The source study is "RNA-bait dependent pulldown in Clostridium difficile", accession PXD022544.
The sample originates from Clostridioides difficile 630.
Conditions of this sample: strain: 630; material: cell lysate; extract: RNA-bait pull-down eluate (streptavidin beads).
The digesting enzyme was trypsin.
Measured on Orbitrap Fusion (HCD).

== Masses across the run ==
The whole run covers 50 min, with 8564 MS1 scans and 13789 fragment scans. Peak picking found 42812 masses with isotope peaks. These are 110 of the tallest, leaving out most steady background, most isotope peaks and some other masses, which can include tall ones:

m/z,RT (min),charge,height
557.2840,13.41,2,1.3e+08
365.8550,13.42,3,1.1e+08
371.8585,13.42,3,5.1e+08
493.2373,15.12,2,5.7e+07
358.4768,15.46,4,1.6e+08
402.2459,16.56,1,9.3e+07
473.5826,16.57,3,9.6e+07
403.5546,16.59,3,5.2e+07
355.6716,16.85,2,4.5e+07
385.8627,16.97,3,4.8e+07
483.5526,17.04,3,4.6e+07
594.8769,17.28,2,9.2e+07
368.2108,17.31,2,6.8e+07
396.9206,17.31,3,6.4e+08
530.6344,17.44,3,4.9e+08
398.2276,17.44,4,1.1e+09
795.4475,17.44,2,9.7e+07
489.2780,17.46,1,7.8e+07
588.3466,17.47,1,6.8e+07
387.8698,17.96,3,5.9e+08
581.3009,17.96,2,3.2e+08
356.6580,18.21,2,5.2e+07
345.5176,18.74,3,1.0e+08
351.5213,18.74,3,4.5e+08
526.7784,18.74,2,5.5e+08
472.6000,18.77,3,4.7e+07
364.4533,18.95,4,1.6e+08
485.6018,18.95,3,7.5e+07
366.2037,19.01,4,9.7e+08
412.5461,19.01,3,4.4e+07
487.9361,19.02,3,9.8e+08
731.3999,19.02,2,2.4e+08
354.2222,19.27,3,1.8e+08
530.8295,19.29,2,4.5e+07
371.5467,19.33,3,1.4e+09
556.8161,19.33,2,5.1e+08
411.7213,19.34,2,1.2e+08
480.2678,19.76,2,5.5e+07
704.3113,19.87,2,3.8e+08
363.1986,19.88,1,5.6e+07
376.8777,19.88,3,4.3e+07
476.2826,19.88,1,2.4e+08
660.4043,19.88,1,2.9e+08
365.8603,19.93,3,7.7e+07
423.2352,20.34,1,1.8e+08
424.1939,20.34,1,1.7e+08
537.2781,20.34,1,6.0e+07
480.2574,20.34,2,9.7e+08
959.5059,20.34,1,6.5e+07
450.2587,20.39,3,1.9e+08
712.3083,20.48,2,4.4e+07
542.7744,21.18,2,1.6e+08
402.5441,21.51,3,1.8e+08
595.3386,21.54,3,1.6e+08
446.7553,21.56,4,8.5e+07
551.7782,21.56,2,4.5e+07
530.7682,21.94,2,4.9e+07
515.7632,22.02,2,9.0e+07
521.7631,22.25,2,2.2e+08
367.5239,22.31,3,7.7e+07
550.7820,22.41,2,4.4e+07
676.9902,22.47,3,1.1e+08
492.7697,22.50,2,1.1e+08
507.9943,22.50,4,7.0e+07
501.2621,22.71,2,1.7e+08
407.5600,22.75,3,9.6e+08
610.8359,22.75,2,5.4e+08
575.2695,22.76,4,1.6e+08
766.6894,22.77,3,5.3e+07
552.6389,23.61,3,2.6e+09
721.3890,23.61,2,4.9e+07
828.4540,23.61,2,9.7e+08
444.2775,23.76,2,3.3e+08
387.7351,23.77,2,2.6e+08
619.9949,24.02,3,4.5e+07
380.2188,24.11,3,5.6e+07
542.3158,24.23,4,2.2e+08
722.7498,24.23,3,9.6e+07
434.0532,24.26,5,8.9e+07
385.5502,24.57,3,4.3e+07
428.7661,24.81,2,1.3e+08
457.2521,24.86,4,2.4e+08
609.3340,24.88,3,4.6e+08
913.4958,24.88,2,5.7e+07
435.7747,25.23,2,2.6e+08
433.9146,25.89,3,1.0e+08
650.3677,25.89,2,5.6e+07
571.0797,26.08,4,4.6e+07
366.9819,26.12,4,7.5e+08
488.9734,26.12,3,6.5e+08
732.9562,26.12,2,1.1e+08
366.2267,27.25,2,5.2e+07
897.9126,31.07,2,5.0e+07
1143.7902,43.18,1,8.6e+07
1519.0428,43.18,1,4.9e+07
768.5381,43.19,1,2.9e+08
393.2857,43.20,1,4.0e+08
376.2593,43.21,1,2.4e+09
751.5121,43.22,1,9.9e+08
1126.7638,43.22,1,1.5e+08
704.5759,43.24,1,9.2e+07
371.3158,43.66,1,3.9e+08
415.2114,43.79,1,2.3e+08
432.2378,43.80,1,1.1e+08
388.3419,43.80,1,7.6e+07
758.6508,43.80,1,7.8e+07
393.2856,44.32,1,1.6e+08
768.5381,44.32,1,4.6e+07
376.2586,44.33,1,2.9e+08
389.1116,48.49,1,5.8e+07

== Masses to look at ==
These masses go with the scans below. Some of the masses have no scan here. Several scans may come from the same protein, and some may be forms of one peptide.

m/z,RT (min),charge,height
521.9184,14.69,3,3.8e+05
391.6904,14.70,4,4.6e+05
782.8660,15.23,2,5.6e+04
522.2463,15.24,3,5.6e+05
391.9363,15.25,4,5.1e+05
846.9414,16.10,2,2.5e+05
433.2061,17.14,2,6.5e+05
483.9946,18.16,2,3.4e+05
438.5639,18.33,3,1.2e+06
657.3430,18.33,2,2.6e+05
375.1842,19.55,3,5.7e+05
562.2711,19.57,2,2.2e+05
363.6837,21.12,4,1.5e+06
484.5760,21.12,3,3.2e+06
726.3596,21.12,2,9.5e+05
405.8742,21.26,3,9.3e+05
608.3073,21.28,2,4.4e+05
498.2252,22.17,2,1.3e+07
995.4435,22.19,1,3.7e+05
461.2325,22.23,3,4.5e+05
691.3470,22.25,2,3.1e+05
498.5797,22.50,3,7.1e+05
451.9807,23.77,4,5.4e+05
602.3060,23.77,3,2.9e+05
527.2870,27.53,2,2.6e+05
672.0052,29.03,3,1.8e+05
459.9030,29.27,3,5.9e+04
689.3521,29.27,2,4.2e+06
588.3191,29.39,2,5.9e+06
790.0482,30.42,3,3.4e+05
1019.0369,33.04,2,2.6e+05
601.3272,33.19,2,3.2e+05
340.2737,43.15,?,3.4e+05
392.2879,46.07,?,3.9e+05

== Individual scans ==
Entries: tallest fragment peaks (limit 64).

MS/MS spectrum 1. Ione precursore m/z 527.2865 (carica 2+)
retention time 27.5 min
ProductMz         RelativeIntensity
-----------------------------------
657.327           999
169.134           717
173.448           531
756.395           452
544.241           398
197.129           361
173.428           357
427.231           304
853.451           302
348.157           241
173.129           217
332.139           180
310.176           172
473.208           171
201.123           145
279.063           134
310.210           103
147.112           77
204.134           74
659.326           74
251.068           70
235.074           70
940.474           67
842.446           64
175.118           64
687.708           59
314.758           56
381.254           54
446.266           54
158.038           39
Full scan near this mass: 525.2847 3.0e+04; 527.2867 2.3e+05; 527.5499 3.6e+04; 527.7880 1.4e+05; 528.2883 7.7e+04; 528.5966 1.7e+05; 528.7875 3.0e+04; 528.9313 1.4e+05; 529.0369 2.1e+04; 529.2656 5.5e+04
Suggested sequence: LSPVLAM(+31.99)YK
Probability correct: 90%
Alternatives: -
Identified fragments: y1+ (147.112), y2+ (310.176), y3+ (473.208), y4+ (544.241), y5+ (657.327), y6+ (756.395), y7+ (853.451), y7++ (427.231), y8+ (940.474), b2+ (201.123), a2+ (173.129), internal PV-CO (169.134), internal PV (197.129), internal AM(+31.99) (235.074), internal PVL (310.210), internal LAM(+31.99) (348.157)

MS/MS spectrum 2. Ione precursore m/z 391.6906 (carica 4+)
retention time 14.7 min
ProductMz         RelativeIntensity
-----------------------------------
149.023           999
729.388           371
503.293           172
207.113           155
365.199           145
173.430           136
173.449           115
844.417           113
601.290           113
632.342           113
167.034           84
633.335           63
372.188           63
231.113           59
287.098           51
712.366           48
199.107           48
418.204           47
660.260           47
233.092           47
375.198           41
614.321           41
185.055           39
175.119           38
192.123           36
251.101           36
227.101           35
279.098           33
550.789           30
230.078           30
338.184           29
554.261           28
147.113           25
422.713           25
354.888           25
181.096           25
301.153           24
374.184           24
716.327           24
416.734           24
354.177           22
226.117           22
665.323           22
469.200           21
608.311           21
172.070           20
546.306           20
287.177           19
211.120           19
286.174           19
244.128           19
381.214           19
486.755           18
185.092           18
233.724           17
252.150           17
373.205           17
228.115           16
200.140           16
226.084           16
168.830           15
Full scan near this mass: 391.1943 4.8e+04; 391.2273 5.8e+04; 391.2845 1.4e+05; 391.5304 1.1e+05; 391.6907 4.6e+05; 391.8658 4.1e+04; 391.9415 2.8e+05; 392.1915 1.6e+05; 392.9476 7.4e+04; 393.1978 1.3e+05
Suggested sequence: AYDNGAKDPEAREK
Probability correct: 99%
Alternatives: -
Identified fragments: y1+ (147.113), y4+ (503.293), y4++ (252.150), y5+ (632.342), y6+ (729.388), y6++ (365.199), y7+ (844.417), y7++ (422.713), y8++ (486.755), y10++ (550.789), y12++ (665.323), y5-H2O+ (614.321), y6-NH3+ (712.366), a2+ (207.113), internal DNG (287.098), internal GAKD (372.188)

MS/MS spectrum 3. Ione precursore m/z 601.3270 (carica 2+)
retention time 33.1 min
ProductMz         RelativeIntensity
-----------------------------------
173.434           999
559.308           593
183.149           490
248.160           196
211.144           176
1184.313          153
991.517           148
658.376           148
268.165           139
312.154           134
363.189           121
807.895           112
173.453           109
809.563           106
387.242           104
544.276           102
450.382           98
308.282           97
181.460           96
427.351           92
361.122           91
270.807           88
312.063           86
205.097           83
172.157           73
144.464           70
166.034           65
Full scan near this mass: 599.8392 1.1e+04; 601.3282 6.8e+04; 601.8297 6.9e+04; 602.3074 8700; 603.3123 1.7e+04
Suggested sequence: (+26.02)-LAGFEVPVDTK
Probability correct: 85%
Alternatives: -
Identified fragments: y2+ (248.160), y3+ (363.189), y5+ (559.308), y6+ (658.376), y9+ (991.517), b2+ (211.144), b3+ (268.165), b5+ (544.276), a2+ (183.149), internal GF (205.097), internal PVD (312.154)

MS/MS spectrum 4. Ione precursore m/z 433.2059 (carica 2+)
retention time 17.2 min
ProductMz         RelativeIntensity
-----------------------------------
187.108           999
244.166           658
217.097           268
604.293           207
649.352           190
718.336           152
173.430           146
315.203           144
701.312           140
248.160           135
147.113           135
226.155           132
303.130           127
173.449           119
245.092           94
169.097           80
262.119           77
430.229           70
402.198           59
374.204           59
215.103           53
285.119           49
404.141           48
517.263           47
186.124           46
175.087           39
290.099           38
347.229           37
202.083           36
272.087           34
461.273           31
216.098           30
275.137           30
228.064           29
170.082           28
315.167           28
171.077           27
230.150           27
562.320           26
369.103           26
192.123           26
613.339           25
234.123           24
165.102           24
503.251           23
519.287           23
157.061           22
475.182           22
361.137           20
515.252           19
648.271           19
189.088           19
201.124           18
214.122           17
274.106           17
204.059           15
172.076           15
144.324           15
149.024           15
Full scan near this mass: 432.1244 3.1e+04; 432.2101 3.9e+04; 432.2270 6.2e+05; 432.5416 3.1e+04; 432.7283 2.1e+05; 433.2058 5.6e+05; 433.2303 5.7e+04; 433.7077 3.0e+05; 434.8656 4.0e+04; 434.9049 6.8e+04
Suggested sequence: FNSSDAPK
Probability correct: 99%
Alternatives: -
Identified fragments: y1+ (147.113), y2+ (244.166), y3+ (315.203), y4+ (430.229), y5+ (517.263), y6+ (604.293), y7+ (718.336), b2+ (262.119), y2-H2O+ (226.155), y7-NH3+ (701.312), b2-NH3+ (245.092), a2+ (234.123), internal SSD-H2O (272.087), internal SSD (290.099), internal SSDA (361.137), internal NSSD (404.141)

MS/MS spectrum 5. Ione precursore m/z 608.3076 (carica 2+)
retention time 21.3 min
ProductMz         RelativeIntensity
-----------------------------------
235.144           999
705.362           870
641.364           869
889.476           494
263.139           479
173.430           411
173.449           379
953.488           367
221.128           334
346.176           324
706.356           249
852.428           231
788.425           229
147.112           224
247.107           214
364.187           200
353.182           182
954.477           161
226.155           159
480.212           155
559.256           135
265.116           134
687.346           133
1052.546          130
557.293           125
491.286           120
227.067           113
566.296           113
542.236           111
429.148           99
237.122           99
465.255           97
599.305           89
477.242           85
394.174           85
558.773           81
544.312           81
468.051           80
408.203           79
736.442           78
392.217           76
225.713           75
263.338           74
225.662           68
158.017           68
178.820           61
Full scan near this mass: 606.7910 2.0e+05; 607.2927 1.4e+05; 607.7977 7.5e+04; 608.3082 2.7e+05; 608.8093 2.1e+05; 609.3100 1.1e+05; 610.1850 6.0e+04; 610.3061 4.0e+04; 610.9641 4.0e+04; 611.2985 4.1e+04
Suggested sequence: VYTFPKM(+15.99)GEK
Probability correct: 99%
Alternatives: -
Identified fragments: y1+ (147.112), y4+ (480.212), y6+ (705.362), y6++ (353.182), y7+ (852.428), y8++ (477.242), y9++ (558.773), b2+ (263.139), b3+ (364.187), y5-CH4SO+ (544.312), y6-CH4SO+ (641.364), y6-H2O+ (687.346), y7-CH4SO+ (788.425), y8-CH4SO+ (889.476), y9-CH4SO+ (1052.546), b3-H2O+ (346.176), a2+ (235.144), precursor-H2O++ (599.305), internal PK (226.155), internal PKM(+15.99)GE (559.256)

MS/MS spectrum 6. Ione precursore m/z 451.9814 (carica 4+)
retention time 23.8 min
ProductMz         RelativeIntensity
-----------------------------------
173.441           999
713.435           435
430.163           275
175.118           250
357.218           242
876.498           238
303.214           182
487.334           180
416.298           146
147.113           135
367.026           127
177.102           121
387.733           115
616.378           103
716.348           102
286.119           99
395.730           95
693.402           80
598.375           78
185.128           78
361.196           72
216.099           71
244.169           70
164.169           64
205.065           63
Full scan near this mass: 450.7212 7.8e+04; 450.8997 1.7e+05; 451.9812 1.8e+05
Suggested sequence: M(+15.99)GAFSQYKYPEALKR
Probability correct: 99%
Alternatives: -
Identified fragments: y1+ (175.118), y2+ (303.214), y3+ (416.298), y4+ (487.334), y4++ (244.169), y5+ (616.378), y6+ (713.435), y6++ (357.218), y7+ (876.498), b2+ (205.065), y5-H2O+ (598.375), internal AL (185.128), internal SQ (216.099)

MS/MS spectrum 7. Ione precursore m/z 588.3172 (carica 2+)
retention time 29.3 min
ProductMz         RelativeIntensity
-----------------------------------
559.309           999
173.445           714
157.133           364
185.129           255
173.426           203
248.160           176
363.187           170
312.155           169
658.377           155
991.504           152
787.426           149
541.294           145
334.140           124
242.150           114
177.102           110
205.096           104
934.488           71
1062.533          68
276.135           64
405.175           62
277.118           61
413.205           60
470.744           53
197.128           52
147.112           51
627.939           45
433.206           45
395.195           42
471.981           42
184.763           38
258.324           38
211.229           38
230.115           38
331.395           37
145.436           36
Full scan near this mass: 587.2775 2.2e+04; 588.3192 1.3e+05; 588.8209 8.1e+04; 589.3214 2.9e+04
Against scan 3, this peptide measures about 26.02 Da lighter. Recurring here: that scan's y2+, y3+, y5+, y6+ and y9+. Shifted by that mass: scan 3's b2+ to 185.129, b3+ to 242.150.
Suggested sequence: LAGFEVPVDTK
Probability correct: 99%
Alternatives: -
Identified fragments: y1+ (147.112), y2+ (248.160), y3+ (363.187), y5+ (559.309), y6+ (658.377), y7+ (787.426), y8+ (934.488), y9+ (991.504), y10+ (1062.533), b2+ (185.129), b3+ (242.150), y5-H2O+ (541.294), a2+ (157.133), internal GF-CO (177.102), internal VP (197.128), internal GF (205.096), internal AGF (276.135), internal FE (277.118), internal PVD (312.155), internal GFE (334.140), internal AGFE (405.175), internal PVDT (413.205), internal GFEV (433.206)

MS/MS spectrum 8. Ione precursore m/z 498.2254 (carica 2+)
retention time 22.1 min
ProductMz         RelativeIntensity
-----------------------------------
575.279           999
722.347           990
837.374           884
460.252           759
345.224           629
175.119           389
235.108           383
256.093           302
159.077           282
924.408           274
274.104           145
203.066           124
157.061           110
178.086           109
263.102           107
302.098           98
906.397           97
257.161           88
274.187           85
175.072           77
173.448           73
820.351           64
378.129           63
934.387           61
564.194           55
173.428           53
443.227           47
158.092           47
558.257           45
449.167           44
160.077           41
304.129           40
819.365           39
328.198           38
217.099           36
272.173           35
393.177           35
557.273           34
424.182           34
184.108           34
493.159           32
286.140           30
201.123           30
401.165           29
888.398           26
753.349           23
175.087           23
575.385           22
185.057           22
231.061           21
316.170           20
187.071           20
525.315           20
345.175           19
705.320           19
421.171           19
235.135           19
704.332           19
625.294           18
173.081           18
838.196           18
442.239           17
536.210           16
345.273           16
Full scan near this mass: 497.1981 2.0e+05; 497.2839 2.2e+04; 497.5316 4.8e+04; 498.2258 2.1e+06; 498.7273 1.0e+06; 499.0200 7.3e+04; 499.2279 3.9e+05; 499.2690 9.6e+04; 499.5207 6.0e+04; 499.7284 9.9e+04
Suggested sequence: ASDFDDAVR
Probability correct: 99%
Alternatives: -
Identified fragments: y1+ (175.119), y2+ (274.187), y3+ (345.224), y4+ (460.252), y5+ (575.279), y6+ (722.347), y7+ (837.374), y8+ (924.408), b2+ (159.077), b3+ (274.104), b4+ (421.171), y1-NH3+ (158.092), y2-NH3+ (257.161), y3-NH3+ (328.198), y4-H2O+ (442.239), y4-NH3+ (443.227), y5-H2O+ (557.273), y5-NH3+ (558.257), y6-H2O+ (704.332), y6-NH3+ (705.320), y7-H2O+ (819.365), y7-NH3+ (820.351), y8-H2O+ (906.397), b3-H2O+ (256.093), a4+ (393.177), internal SD-CO (175.072), internal SD-H2O (185.057), internal DA (187.071), internal SD (203.066), internal DD (231.061), internal DF-CO (235.108), internal DF (263.102), internal DAV (286.140), internal DDA (302.098), internal DFD (378.129), internal DDAV (401.165), internal FDDA (449.167), internal DFDD (493.159)

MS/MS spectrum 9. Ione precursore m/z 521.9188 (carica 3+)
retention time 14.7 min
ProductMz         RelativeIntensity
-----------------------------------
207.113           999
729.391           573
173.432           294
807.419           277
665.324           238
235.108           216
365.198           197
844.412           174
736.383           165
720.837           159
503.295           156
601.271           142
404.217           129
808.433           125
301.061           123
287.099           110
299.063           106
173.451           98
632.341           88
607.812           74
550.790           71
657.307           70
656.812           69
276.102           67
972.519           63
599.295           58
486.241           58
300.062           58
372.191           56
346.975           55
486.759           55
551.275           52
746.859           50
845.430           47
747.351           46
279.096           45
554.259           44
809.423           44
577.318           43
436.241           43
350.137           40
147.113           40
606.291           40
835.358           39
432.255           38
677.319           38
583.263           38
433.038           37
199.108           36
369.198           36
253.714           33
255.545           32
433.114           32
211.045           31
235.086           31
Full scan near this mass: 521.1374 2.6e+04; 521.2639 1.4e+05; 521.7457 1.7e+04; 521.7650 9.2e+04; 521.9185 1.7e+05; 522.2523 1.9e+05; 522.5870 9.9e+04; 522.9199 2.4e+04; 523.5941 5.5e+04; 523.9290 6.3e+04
The same neutral mass as scan 2, at another charge and at about the same time. The peaks in common include scan 2's y4+, y5+, y6+, y6++, y7+, y8++, y10++ and y12++.
Suggested sequence: AYDNGAKDPEAREK
Probability correct: 99%
Alternatives: -
Identified fragments: y1+ (147.113), y3+ (432.255), y4+ (503.295), y5+ (632.341), y6+ (729.391), y6++ (365.198), y7+ (844.412), y8+ (972.519), y8++ (486.759), y10++ (550.790), y11++ (607.812), y12++ (665.324), y13++ (746.859), b2+ (235.108), b3+ (350.137), b8+ (835.358), y11-NH3++ (599.295), y12-NH3++ (656.812), a2+ (207.113), internal YD (279.096), internal DNG (287.099), internal GAKD (372.191)

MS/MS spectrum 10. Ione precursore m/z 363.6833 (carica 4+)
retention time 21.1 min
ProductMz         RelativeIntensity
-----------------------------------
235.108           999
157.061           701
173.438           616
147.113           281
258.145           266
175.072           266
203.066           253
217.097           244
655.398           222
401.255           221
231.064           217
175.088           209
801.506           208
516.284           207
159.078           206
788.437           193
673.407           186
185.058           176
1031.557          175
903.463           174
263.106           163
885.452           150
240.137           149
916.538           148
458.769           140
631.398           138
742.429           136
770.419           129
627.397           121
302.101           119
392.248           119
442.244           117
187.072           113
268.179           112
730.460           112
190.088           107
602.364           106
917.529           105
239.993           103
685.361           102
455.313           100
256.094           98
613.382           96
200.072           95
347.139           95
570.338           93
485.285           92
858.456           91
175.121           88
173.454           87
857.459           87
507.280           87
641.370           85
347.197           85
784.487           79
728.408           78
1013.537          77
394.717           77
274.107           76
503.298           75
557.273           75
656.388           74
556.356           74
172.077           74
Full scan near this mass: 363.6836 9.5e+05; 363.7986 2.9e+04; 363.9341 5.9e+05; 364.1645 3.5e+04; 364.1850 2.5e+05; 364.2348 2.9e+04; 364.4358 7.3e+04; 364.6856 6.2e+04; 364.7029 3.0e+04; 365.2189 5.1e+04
Against scan 8, the neutral mass is about 456.27 Da heavier. The peaks in common include scan 8's b2+ and b3+. Moved by the same mass: that scan's y1+ to 631.398 (y5+ here), y2+ to 730.460 (y6+ here), y3+ to 801.506 (y7+ here), y4+ to 916.538 (y8+ here), y5+ to 1031.557 (y9+ here).
Suggested sequence: ASDFDDAVRKAEK
Probability correct: 99%
Alternatives: -
Identified fragments: y1+ (147.113), y3+ (347.197), y5+ (631.398), y6+ (730.460), y7+ (801.506), y7++ (401.255), y8+ (916.538), y8++ (458.769), y9+ (1031.557), y9++ (516.284), b2+ (159.078), b3+ (274.107), y2-H2O+ (258.145), y5-H2O+ (613.382), y7-NH3+ (784.487), y7-H2O++ (392.248), y9-H2O+ (1013.537), y9-H2O++ (507.280), b3-H2O+ (256.094), internal DDA (302.101), internal DAVR (442.244), internal AVRK (455.313), internal RKAE (485.285)

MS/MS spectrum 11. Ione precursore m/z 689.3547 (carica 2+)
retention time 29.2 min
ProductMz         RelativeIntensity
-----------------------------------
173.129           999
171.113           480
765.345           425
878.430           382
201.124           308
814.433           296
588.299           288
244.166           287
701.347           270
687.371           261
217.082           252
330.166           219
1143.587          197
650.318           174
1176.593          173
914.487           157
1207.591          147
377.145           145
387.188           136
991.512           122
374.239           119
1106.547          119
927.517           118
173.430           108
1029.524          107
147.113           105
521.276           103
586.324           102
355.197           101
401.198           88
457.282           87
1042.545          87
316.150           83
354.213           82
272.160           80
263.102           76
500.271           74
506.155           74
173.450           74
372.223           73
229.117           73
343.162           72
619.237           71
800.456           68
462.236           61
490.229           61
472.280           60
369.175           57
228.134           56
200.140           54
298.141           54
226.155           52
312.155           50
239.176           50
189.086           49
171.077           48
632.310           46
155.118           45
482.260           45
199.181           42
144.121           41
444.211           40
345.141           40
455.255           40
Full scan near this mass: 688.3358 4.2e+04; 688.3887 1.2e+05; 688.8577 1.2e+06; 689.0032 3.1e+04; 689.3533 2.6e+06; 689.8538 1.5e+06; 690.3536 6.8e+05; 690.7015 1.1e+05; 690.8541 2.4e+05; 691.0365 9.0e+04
Suggested sequence: AVTDLLDEM(+15.99)NIK
Probability correct: 90%
Alternatives: -
Identified fragments: y1+ (147.113), y3+ (374.239), y4+ (521.276), y5+ (650.318), y6+ (765.345), y7+ (878.430), y8+ (991.512), y9+ (1106.547), y10+ (1207.591), b2+ (171.113), b3+ (272.160), b4+ (387.188), b5+ (500.271), y5-CH4SO+ (586.324), y5-H2O+ (632.310), y6-CH4SO+ (701.347), y7-CH4SO+ (814.433), y8-CH4SO+ (927.517), y9-CH4SO+ (1042.545), y10-CH4SO+ (1143.587), b4-H2O+ (369.175), b5-H2O+ (482.260), a3+ (244.166), a5+ (472.280), internal VTD-H2O (298.141), internal TDL-H2O (312.155), internal VTD (316.150), internal TDL (330.166), internal DEM(+15.99)N (506.155)
Probably co-isolated: TVFDNLVSEQPK (2+, m/z 688.86): b2+ (201.124), y3+ (372.223), y5+ (588.299), y6+ (687.371), y7+ (800.456), y9+ (1029.524), y10+ (1176.593)

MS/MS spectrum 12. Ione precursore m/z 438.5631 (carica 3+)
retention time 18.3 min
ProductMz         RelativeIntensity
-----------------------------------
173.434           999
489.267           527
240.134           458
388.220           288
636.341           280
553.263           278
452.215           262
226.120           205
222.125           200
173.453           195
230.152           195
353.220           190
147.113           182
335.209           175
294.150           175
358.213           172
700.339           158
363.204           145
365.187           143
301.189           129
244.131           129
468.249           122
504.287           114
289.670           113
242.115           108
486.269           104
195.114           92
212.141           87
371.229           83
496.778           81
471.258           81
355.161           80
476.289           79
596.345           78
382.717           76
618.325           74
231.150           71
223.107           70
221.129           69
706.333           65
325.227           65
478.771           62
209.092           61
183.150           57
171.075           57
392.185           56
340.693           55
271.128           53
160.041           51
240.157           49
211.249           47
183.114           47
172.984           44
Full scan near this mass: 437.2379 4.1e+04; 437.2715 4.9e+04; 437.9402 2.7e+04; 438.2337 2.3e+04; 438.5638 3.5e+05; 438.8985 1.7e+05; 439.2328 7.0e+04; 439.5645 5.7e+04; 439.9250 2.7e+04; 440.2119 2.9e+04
Suggested sequence: EKLDKFTSAM(+15.99)K
Probability correct: 99%
Alternatives: -
Identified fragments: y1+ (147.113), y2+ (294.150), y3+ (365.187), y4+ (452.215), y5+ (553.263), y6+ (700.339), b3+ (371.229), y3-CH4SO+ (301.189), y4-CH4SO+ (388.220), y5-CH4SO+ (489.267), b2-H2O+ (240.134), b3-H2O+ (353.220), b4-H2O+ (468.249), b5-H2O+ (596.345), a2+ (230.152)

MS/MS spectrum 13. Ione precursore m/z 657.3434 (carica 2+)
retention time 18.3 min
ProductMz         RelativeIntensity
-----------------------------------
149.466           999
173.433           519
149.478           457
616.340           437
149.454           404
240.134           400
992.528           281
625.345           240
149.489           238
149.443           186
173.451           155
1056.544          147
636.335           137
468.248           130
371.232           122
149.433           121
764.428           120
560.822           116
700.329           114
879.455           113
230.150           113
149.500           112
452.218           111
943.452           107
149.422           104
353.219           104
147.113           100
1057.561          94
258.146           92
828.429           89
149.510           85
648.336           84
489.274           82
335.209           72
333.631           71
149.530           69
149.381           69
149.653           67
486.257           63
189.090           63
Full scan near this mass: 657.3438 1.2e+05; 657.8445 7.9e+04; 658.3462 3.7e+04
The same neutral mass as scan 12, in a different charge state and at about the same time. The peaks in common include scan 12's b3+, y1+, y4+ and y6+.
Suggested sequence: EKLDKFTSAM(+15.99)K
Probability correct: 99%
Alternatives: -
Identified fragments: y1+ (147.113), y4+ (452.218), y6+ (700.329), y7+ (828.429), y8+ (943.452), y9+ (1056.544), b2+ (258.146), b3+ (371.232), b4+ (486.257), y6-CH4SO+ (636.335), y7-CH4SO+ (764.428), y8-CH4SO+ (879.455), b2-H2O+ (240.134), b3-H2O+ (353.219), b4-H2O+ (468.248), a2+ (230.150), precursor-CH4SO++ (625.345), precursor-H2O++ (648.336)

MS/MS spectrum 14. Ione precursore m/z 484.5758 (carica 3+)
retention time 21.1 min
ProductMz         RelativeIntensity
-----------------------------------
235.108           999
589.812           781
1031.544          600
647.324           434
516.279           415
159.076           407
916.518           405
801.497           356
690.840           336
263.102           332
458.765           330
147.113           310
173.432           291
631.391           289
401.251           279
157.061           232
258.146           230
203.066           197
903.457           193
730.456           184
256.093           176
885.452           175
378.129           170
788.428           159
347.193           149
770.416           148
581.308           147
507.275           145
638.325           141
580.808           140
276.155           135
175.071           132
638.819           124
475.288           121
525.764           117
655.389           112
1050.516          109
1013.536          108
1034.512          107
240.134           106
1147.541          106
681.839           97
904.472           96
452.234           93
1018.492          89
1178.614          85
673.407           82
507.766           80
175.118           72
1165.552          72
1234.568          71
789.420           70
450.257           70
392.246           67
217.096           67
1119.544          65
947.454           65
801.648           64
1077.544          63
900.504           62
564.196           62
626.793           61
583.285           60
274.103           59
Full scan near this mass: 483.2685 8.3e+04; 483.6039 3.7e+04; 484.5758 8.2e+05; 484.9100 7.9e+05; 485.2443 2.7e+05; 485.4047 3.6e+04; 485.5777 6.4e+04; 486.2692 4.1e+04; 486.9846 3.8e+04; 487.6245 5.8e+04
Same neutral mass as scan 10, in a different charge state and at about the same time. The peaks in common include scan 10's y5+, y6+, y7+, y7++, y8+, y8++, y9+ and y9++.
Suggested sequence: ASDFDDAVRKAEK
Probability correct: 99%
Alternatives: -
Identified fragments: y1+ (147.113), y2+ (276.155), y3+ (347.193), y4+ (475.288), y5+ (631.391), y6+ (730.456), y7+ (801.497), y7++ (401.251), y8+ (916.518), y8++ (458.765), y9+ (1031.544), y9++ (516.279), y10+ (1178.614), y10++ (589.812), y11++ (647.324), y12++ (690.840), b2+ (159.076), b3+ (274.103), y2-H2O+ (258.146), y7-H2O++ (392.246), y8-NH3++ (450.257), y9-H2O+ (1013.536), y9-H2O++ (507.275), y9-NH3++ (507.766), y10-H2O++ (580.808), y11-H2O++ (638.325), y11-NH3++ (638.819), y12-H2O++ (681.839), b3-H2O+ (256.093), internal SD-CO (175.071), internal SD (203.066), internal DF-CO (235.108), internal DF (263.102), internal DFD (378.129), y10-H2O++ isotope (581.308)

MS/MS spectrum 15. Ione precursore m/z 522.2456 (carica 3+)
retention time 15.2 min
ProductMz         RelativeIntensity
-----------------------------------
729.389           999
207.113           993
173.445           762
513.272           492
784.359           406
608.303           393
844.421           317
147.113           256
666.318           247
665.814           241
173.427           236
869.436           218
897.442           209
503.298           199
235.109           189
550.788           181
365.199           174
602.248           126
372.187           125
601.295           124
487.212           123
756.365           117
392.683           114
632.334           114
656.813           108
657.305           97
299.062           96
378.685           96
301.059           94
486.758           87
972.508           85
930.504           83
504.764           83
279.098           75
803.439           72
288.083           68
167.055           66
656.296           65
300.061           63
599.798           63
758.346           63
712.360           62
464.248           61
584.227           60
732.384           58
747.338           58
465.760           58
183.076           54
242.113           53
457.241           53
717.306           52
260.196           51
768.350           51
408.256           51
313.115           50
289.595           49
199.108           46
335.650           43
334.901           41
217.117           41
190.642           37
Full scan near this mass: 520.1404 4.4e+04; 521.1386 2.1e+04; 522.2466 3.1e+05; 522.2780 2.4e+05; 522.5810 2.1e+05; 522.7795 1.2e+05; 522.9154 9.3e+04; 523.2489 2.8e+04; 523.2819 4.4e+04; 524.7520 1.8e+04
Against scan 9, this peptide measures about 0.98 Da heavier. Shared peaks include that scan's y4+, y5+, y6+, y6++, y7+, y8+, y8++ and y10++. Shifted by that mass, divided by the ion's charge: that scan's y11++ to 608.303, y12++ to 665.814, y13++ to 747.338.
Suggested sequence: AYDN(+0.98)GAKDPEAREK
Probability correct: 99%
Alternatives: -
Identified fragments: y1+ (147.113), y4+ (503.298), y5+ (632.334), y6+ (729.389), y6++ (365.199), y7+ (844.421), y8+ (972.508), y8++ (486.758), y10++ (550.788), y11++ (608.303), y12++ (665.814), y13++ (747.338), b2+ (235.109), y6-NH3+ (712.360), y9-H2O++ (513.272), y11-NH3++ (599.798), y12-H2O++ (656.813), y12-NH3++ (657.305), a2+ (207.113), internal YD (279.098), internal DN(+0.98)G (288.083), internal N(+0.98)GAK (372.187), y12++ isotope (666.318)

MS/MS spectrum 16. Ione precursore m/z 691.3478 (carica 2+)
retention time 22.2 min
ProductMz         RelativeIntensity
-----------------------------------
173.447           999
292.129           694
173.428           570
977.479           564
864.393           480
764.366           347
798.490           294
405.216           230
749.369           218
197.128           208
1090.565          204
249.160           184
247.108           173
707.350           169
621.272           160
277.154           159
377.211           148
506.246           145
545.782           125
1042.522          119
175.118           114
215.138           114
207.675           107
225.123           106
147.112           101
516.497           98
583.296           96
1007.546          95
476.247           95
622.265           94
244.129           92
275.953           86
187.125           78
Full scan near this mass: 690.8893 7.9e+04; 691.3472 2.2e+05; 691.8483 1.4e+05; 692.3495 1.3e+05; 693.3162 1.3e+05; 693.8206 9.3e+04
Suggested sequence: GAYLLDKDETEK
Probability correct: 99%
Alternatives: -
Identified fragments: y1+ (147.112), y4+ (506.246), y5+ (621.272), y6+ (749.369), y7+ (864.393), y8+ (977.479), y9+ (1090.565), y9++ (545.782), b3+ (292.129), b4+ (405.216)

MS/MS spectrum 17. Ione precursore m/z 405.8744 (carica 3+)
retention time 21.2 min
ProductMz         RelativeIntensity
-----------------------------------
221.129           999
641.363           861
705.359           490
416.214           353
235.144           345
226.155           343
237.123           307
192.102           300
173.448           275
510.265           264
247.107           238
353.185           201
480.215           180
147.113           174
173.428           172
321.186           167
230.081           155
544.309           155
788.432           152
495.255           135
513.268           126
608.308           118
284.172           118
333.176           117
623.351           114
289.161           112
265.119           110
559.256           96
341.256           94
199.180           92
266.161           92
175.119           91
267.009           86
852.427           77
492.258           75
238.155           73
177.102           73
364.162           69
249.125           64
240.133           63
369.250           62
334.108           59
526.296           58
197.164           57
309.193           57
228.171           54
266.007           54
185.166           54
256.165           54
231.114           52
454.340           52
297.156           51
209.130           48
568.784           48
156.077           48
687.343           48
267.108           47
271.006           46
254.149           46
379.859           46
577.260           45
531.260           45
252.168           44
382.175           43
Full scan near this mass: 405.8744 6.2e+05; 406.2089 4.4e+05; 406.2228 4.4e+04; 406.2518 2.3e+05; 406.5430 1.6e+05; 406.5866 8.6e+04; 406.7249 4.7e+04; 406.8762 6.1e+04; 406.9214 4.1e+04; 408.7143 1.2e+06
The same neutral mass as scan 5, in a different charge state and at about the same time. The peaks in common include scan 5's y1+, y4+, y6+, y6++ and y7+.
Suggested sequence: VYTFPKM(+15.99)GEK
Probability correct: 99%
Alternatives: -
Identified fragments: y1+ (147.113), y3+ (333.176), y4+ (480.215), y6+ (705.359), y6++ (353.185), y7+ (852.427), b5+ (608.308), y4-CH4SO+ (416.214), y5-CH4SO+ (544.309), y6-CH4SO+ (641.363), y6-H2O+ (687.343), y6-CH4SO++ (321.186), y7-CH4SO+ (788.432), a2+ (235.144)

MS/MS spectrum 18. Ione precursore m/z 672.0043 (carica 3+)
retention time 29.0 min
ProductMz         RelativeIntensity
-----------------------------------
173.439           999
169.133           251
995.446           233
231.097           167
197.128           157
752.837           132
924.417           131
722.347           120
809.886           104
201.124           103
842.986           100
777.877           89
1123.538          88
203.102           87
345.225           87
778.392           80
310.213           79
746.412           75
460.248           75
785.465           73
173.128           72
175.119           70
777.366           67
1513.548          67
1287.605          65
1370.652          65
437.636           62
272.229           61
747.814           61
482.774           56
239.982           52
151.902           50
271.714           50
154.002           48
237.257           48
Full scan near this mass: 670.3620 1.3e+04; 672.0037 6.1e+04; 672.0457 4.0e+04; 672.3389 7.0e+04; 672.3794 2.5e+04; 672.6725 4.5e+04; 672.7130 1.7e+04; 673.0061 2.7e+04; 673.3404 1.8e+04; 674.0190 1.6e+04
Against scan 8, the neutral mass is about 1018.55 Da heavier. Recurring here: that scan's y1+, y3+, y4+, y6+ and y8+.
Suggested sequence: LSPVLAM(+15.99)YKASDFDDAVR
Probability correct: 99%
Alternatives: -
Identified fragments: y1+ (175.119), y3+ (345.225), y4+ (460.248), y6+ (722.347), y8+ (924.417), y9+ (995.446), y10+ (1123.538), y13++ (752.837), b2+ (201.124), b14++ (777.877), a2+ (173.128), internal PVL (310.213)

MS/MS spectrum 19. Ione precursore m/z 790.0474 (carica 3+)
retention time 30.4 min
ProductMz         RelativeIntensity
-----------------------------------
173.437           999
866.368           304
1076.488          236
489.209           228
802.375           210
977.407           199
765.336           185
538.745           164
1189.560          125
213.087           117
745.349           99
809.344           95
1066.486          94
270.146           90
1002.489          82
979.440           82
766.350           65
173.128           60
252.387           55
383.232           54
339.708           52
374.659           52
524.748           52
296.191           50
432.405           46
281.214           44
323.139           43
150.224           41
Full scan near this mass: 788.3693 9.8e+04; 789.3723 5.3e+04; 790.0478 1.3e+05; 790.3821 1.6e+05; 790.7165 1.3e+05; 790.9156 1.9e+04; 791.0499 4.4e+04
Suggested sequence: AM(+15.99)REFNPDVIISIGGGSAM(+15.99)DAGK
Probability correct: 90%
Alternatives: -
Identified fragments: y9+ (809.344), y10+ (866.368), y11+ (979.440), y12+ (1066.486), b6+ (765.336), b8+ (977.407), b8++ (489.209), b9+ (1076.488), b9++ (538.745), b10+ (1189.560), y12-CH4SO+ (1002.489), y12-H2O++ (524.748), y16-NH3++ (745.349), b6-NH3++ (374.659), internal PD (213.087)

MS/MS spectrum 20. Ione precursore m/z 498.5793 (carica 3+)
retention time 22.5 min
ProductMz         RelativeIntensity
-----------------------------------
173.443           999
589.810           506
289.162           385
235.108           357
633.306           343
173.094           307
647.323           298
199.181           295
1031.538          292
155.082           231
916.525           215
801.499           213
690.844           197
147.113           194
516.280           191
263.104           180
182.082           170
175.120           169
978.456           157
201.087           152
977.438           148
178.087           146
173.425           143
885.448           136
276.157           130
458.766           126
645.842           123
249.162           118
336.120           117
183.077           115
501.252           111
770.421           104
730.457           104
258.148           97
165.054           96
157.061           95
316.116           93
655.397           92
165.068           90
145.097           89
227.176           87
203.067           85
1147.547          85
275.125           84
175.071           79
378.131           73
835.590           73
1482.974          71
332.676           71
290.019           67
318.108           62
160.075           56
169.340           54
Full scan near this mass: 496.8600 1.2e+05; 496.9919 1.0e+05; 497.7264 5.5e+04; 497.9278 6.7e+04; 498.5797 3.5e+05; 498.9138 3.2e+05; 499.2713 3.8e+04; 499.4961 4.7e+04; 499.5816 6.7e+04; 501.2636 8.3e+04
Relative to scan 14, the neutral mass is about 42.01 Da heavier. The peaks in common include that scan's y6+, y7+, y8+, y8++, y9++, y10++, y11++ and y12++. Shifted by that mass: scan 14's b2+ to 201.087, b3+ to 316.116.
Suggested sequence: (+42.01)-ASDFDDAVRKAEK
Probability correct: 85%
Alternatives: -
Identified fragments: y1+ (147.113), y2+ (276.157), y6+ (730.457), y7+ (801.499), y8+ (916.525), y8++ (458.766), y9++ (516.280), y10++ (589.810), y11++ (647.323), y12++ (690.844), b2+ (201.087), b3+ (316.116), b10+ (1147.547), y2-H2O+ (258.148), b2-H2O+ (183.077), a2+ (173.094), internal DFD (378.131)

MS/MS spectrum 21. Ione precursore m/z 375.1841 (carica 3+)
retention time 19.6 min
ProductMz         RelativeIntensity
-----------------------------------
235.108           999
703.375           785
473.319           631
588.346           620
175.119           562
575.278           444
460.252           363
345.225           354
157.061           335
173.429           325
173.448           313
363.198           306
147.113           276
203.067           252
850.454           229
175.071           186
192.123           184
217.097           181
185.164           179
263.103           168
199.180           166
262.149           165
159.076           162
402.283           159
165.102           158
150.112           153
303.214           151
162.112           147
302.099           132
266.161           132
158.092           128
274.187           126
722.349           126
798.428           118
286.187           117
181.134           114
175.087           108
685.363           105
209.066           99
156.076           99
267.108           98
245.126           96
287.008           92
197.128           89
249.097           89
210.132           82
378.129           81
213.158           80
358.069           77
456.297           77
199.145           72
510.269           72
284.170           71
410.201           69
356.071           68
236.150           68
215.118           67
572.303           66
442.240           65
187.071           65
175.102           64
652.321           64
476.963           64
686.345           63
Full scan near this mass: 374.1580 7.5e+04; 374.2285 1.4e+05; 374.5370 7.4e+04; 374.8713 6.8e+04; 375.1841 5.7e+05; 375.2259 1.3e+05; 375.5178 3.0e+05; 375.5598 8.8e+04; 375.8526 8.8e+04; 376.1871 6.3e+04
Compared with scan 8, this peptide measures about 128.09 Da heavier. Recurring here: scan 8's b2+. Moved by the same mass: that scan's y1+ to 303.214 (y2+ here), y2+ to 402.283 (y3+ here), y3+ to 473.319 (y4+ here), y4+ to 588.346 (y5+ here), y5+ to 703.375 (y6+ here).
Suggested sequence: ASDFDDAVRK
Probability correct: 99%
Alternatives: -
Identified fragments: y1+ (147.113), y2+ (303.214), y3+ (402.283), y4+ (473.319), y5+ (588.346), y6+ (703.375), b2+ (159.076), y2-NH3+ (286.187), y4-NH3+ (456.297), y6-H2O+ (685.363), y6-NH3+ (686.345), internal DDA (302.099), internal DFD (378.129), internal DAVR (442.240)

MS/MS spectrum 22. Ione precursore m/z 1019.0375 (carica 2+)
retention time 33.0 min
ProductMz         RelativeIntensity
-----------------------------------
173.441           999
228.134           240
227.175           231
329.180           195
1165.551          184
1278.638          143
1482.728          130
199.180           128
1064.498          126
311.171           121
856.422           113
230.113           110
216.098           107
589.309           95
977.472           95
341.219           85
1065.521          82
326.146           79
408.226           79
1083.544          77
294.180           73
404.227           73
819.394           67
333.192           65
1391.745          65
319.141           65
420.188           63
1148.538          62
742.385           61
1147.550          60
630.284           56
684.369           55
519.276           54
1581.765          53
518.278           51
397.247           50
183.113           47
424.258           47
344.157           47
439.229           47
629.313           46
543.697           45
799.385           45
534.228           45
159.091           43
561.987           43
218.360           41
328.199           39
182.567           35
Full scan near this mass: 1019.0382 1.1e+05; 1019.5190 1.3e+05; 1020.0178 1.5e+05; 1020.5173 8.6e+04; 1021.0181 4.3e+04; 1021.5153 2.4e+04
Suggested sequence: ILINTPSSQGGIGDLYNFK
Probability correct: 90%
Alternatives: -
Identified fragments: y2+ (294.180), y3+ (408.226), y5+ (684.369), y6+ (799.385), y7+ (856.422), y10+ (1083.544), y14+ (1482.728), b2+ (227.175), y10-H2O+ (1065.521), a2+ (199.180), internal LIN (341.219)
Probably co-isolated: INTQWLLTSGTTEANAWK (2+, m/z 1017.52): b2+ (228.134), b3+ (329.180), y2+ (333.192), y3+ (404.227), y5+ (589.309), y7+ (819.394), y9+ (977.472), y10+ (1064.498), y11+ (1165.551), y12+ (1278.638)

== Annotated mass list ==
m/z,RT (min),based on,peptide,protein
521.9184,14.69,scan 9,AYDNGAKDPEAREK,Aldehyde-alcohol dehydrogenase (A0AB74Q8D4)
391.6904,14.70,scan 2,AYDNGAKDPEAREK,Aldehyde-alcohol dehydrogenase (A0AB74Q8D4)
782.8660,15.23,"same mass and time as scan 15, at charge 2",AYDN(+0.98)GAKDPEAREK,Aldehyde-alcohol dehydrogenase (A0AB74Q8D4)
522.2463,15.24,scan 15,AYDN(+0.98)GAKDPEAREK,Aldehyde-alcohol dehydrogenase (A0AB74Q8D4)
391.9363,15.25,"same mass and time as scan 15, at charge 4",AYDN(+0.98)GAKDPEAREK,Aldehyde-alcohol dehydrogenase (A0AB74Q8D4)
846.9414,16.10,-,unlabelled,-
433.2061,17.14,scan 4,FNSSDAPK,Aldehyde-alcohol dehydrogenase (A0AB74Q8D4)
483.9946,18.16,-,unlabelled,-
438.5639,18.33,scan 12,EKLDKFTSAM(+15.99)K,Aldehyde-alcohol dehydrogenase (A0AB74Q8D4)
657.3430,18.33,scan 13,EKLDKFTSAM(+15.99)K,Aldehyde-alcohol dehydrogenase (A0AB74Q8D4)
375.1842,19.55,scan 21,ASDFDDAVRK,Aldehyde-alcohol dehydrogenase (A0AB74Q8D4)
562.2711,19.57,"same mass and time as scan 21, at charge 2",ASDFDDAVRK,Aldehyde-alcohol dehydrogenase (A0AB74Q8D4)
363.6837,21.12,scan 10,ASDFDDAVRKAEK,Aldehyde-alcohol dehydrogenase (A0AB74Q8D4)
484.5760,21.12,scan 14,ASDFDDAVRKAEK,Aldehyde-alcohol dehydrogenase (A0AB74Q8D4)
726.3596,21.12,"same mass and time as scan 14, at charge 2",ASDFDDAVRKAEK,Aldehyde-alcohol dehydrogenase (A0AB74Q8D4)
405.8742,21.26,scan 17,VYTFPKM(+15.99)GEK,Aldehyde-alcohol dehydrogenase (A0AB74Q8D4)
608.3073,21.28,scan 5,VYTFPKM(+15.99)GEK,Aldehyde-alcohol dehydrogenase (A0AB74Q8D4)
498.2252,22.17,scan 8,ASDFDDAVR,Aldehyde-alcohol dehydrogenase (A0AB74Q8D4)
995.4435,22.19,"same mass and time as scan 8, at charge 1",ASDFDDAVR,Aldehyde-alcohol dehydrogenase (A0AB74Q8D4)
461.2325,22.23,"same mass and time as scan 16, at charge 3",GAYLLDKDETEK,Aldehyde-alcohol dehydrogenase (A0AB74Q8D4)
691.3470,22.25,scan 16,GAYLLDKDETEK,Aldehyde-alcohol dehydrogenase (A0AB74Q8D4)
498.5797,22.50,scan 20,(+42.01)-ASDFDDAVRKAEK,Aldehyde-alcohol dehydrogenase (A0AB74Q8D4)
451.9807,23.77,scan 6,M(+15.99)GAFSQYKYPEALKR,Aldehyde-alcohol dehydrogenase (A0AB74Q8D4)
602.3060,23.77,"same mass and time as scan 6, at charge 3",M(+15.99)GAFSQYKYPEALKR,Aldehyde-alcohol dehydrogenase (A0AB74Q8D4)
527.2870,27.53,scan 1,LSPVLAM(+31.99)YK,Aldehyde-alcohol dehydrogenase (A0AB74Q8D4)
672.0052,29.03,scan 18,LSPVLAM(+15.99)YKASDFDDAVR,Aldehyde-alcohol dehydrogenase (A0AB74Q8D4)
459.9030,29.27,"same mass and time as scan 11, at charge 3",AVTDLLDEM(+15.99)NIK,Aldehyde-alcohol dehydrogenase (A0AB74Q8D4)
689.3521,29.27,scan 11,AVTDLLDEM(+15.99)NIK,Aldehyde-alcohol dehydrogenase (A0AB74Q8D4)
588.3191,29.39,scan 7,LAGFEVPVDTK,Aldehyde-alcohol dehydrogenase (A0AB74Q8D4)
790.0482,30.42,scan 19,AM(+15.99)REFNPDVIISIGGGSAM(+15.99)DAGK,Aldehyde-alcohol dehydrogenase (A0AB74Q8D4)
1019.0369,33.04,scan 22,ILINTPSSQGGIGDLYNFK,Aldehyde-alcohol dehydrogenase (A0AB74Q8D4)
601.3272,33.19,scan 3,(+26.02)-LAGFEVPVDTK,Aldehyde-alcohol dehydrogenase (A0AB74Q8D4)
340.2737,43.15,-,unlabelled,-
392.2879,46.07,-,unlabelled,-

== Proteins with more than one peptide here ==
- Scans 1, 2, 3, 4, 5, 6, 7, 8, 9, 10, 11, 12, 13, 14, 15, 16, 17, 18, 19, 20, 21 and 22: 15 peptides of Aldehyde-alcohol dehydrogenase (adhE_1, A0AB74Q8D4). These scans cover residues 290-301, 327-337, 357-378, 400-410, 414-432, 519-530, 552-574, 601-610, 710-723, 772-779 and 781-795 of its 884 residues.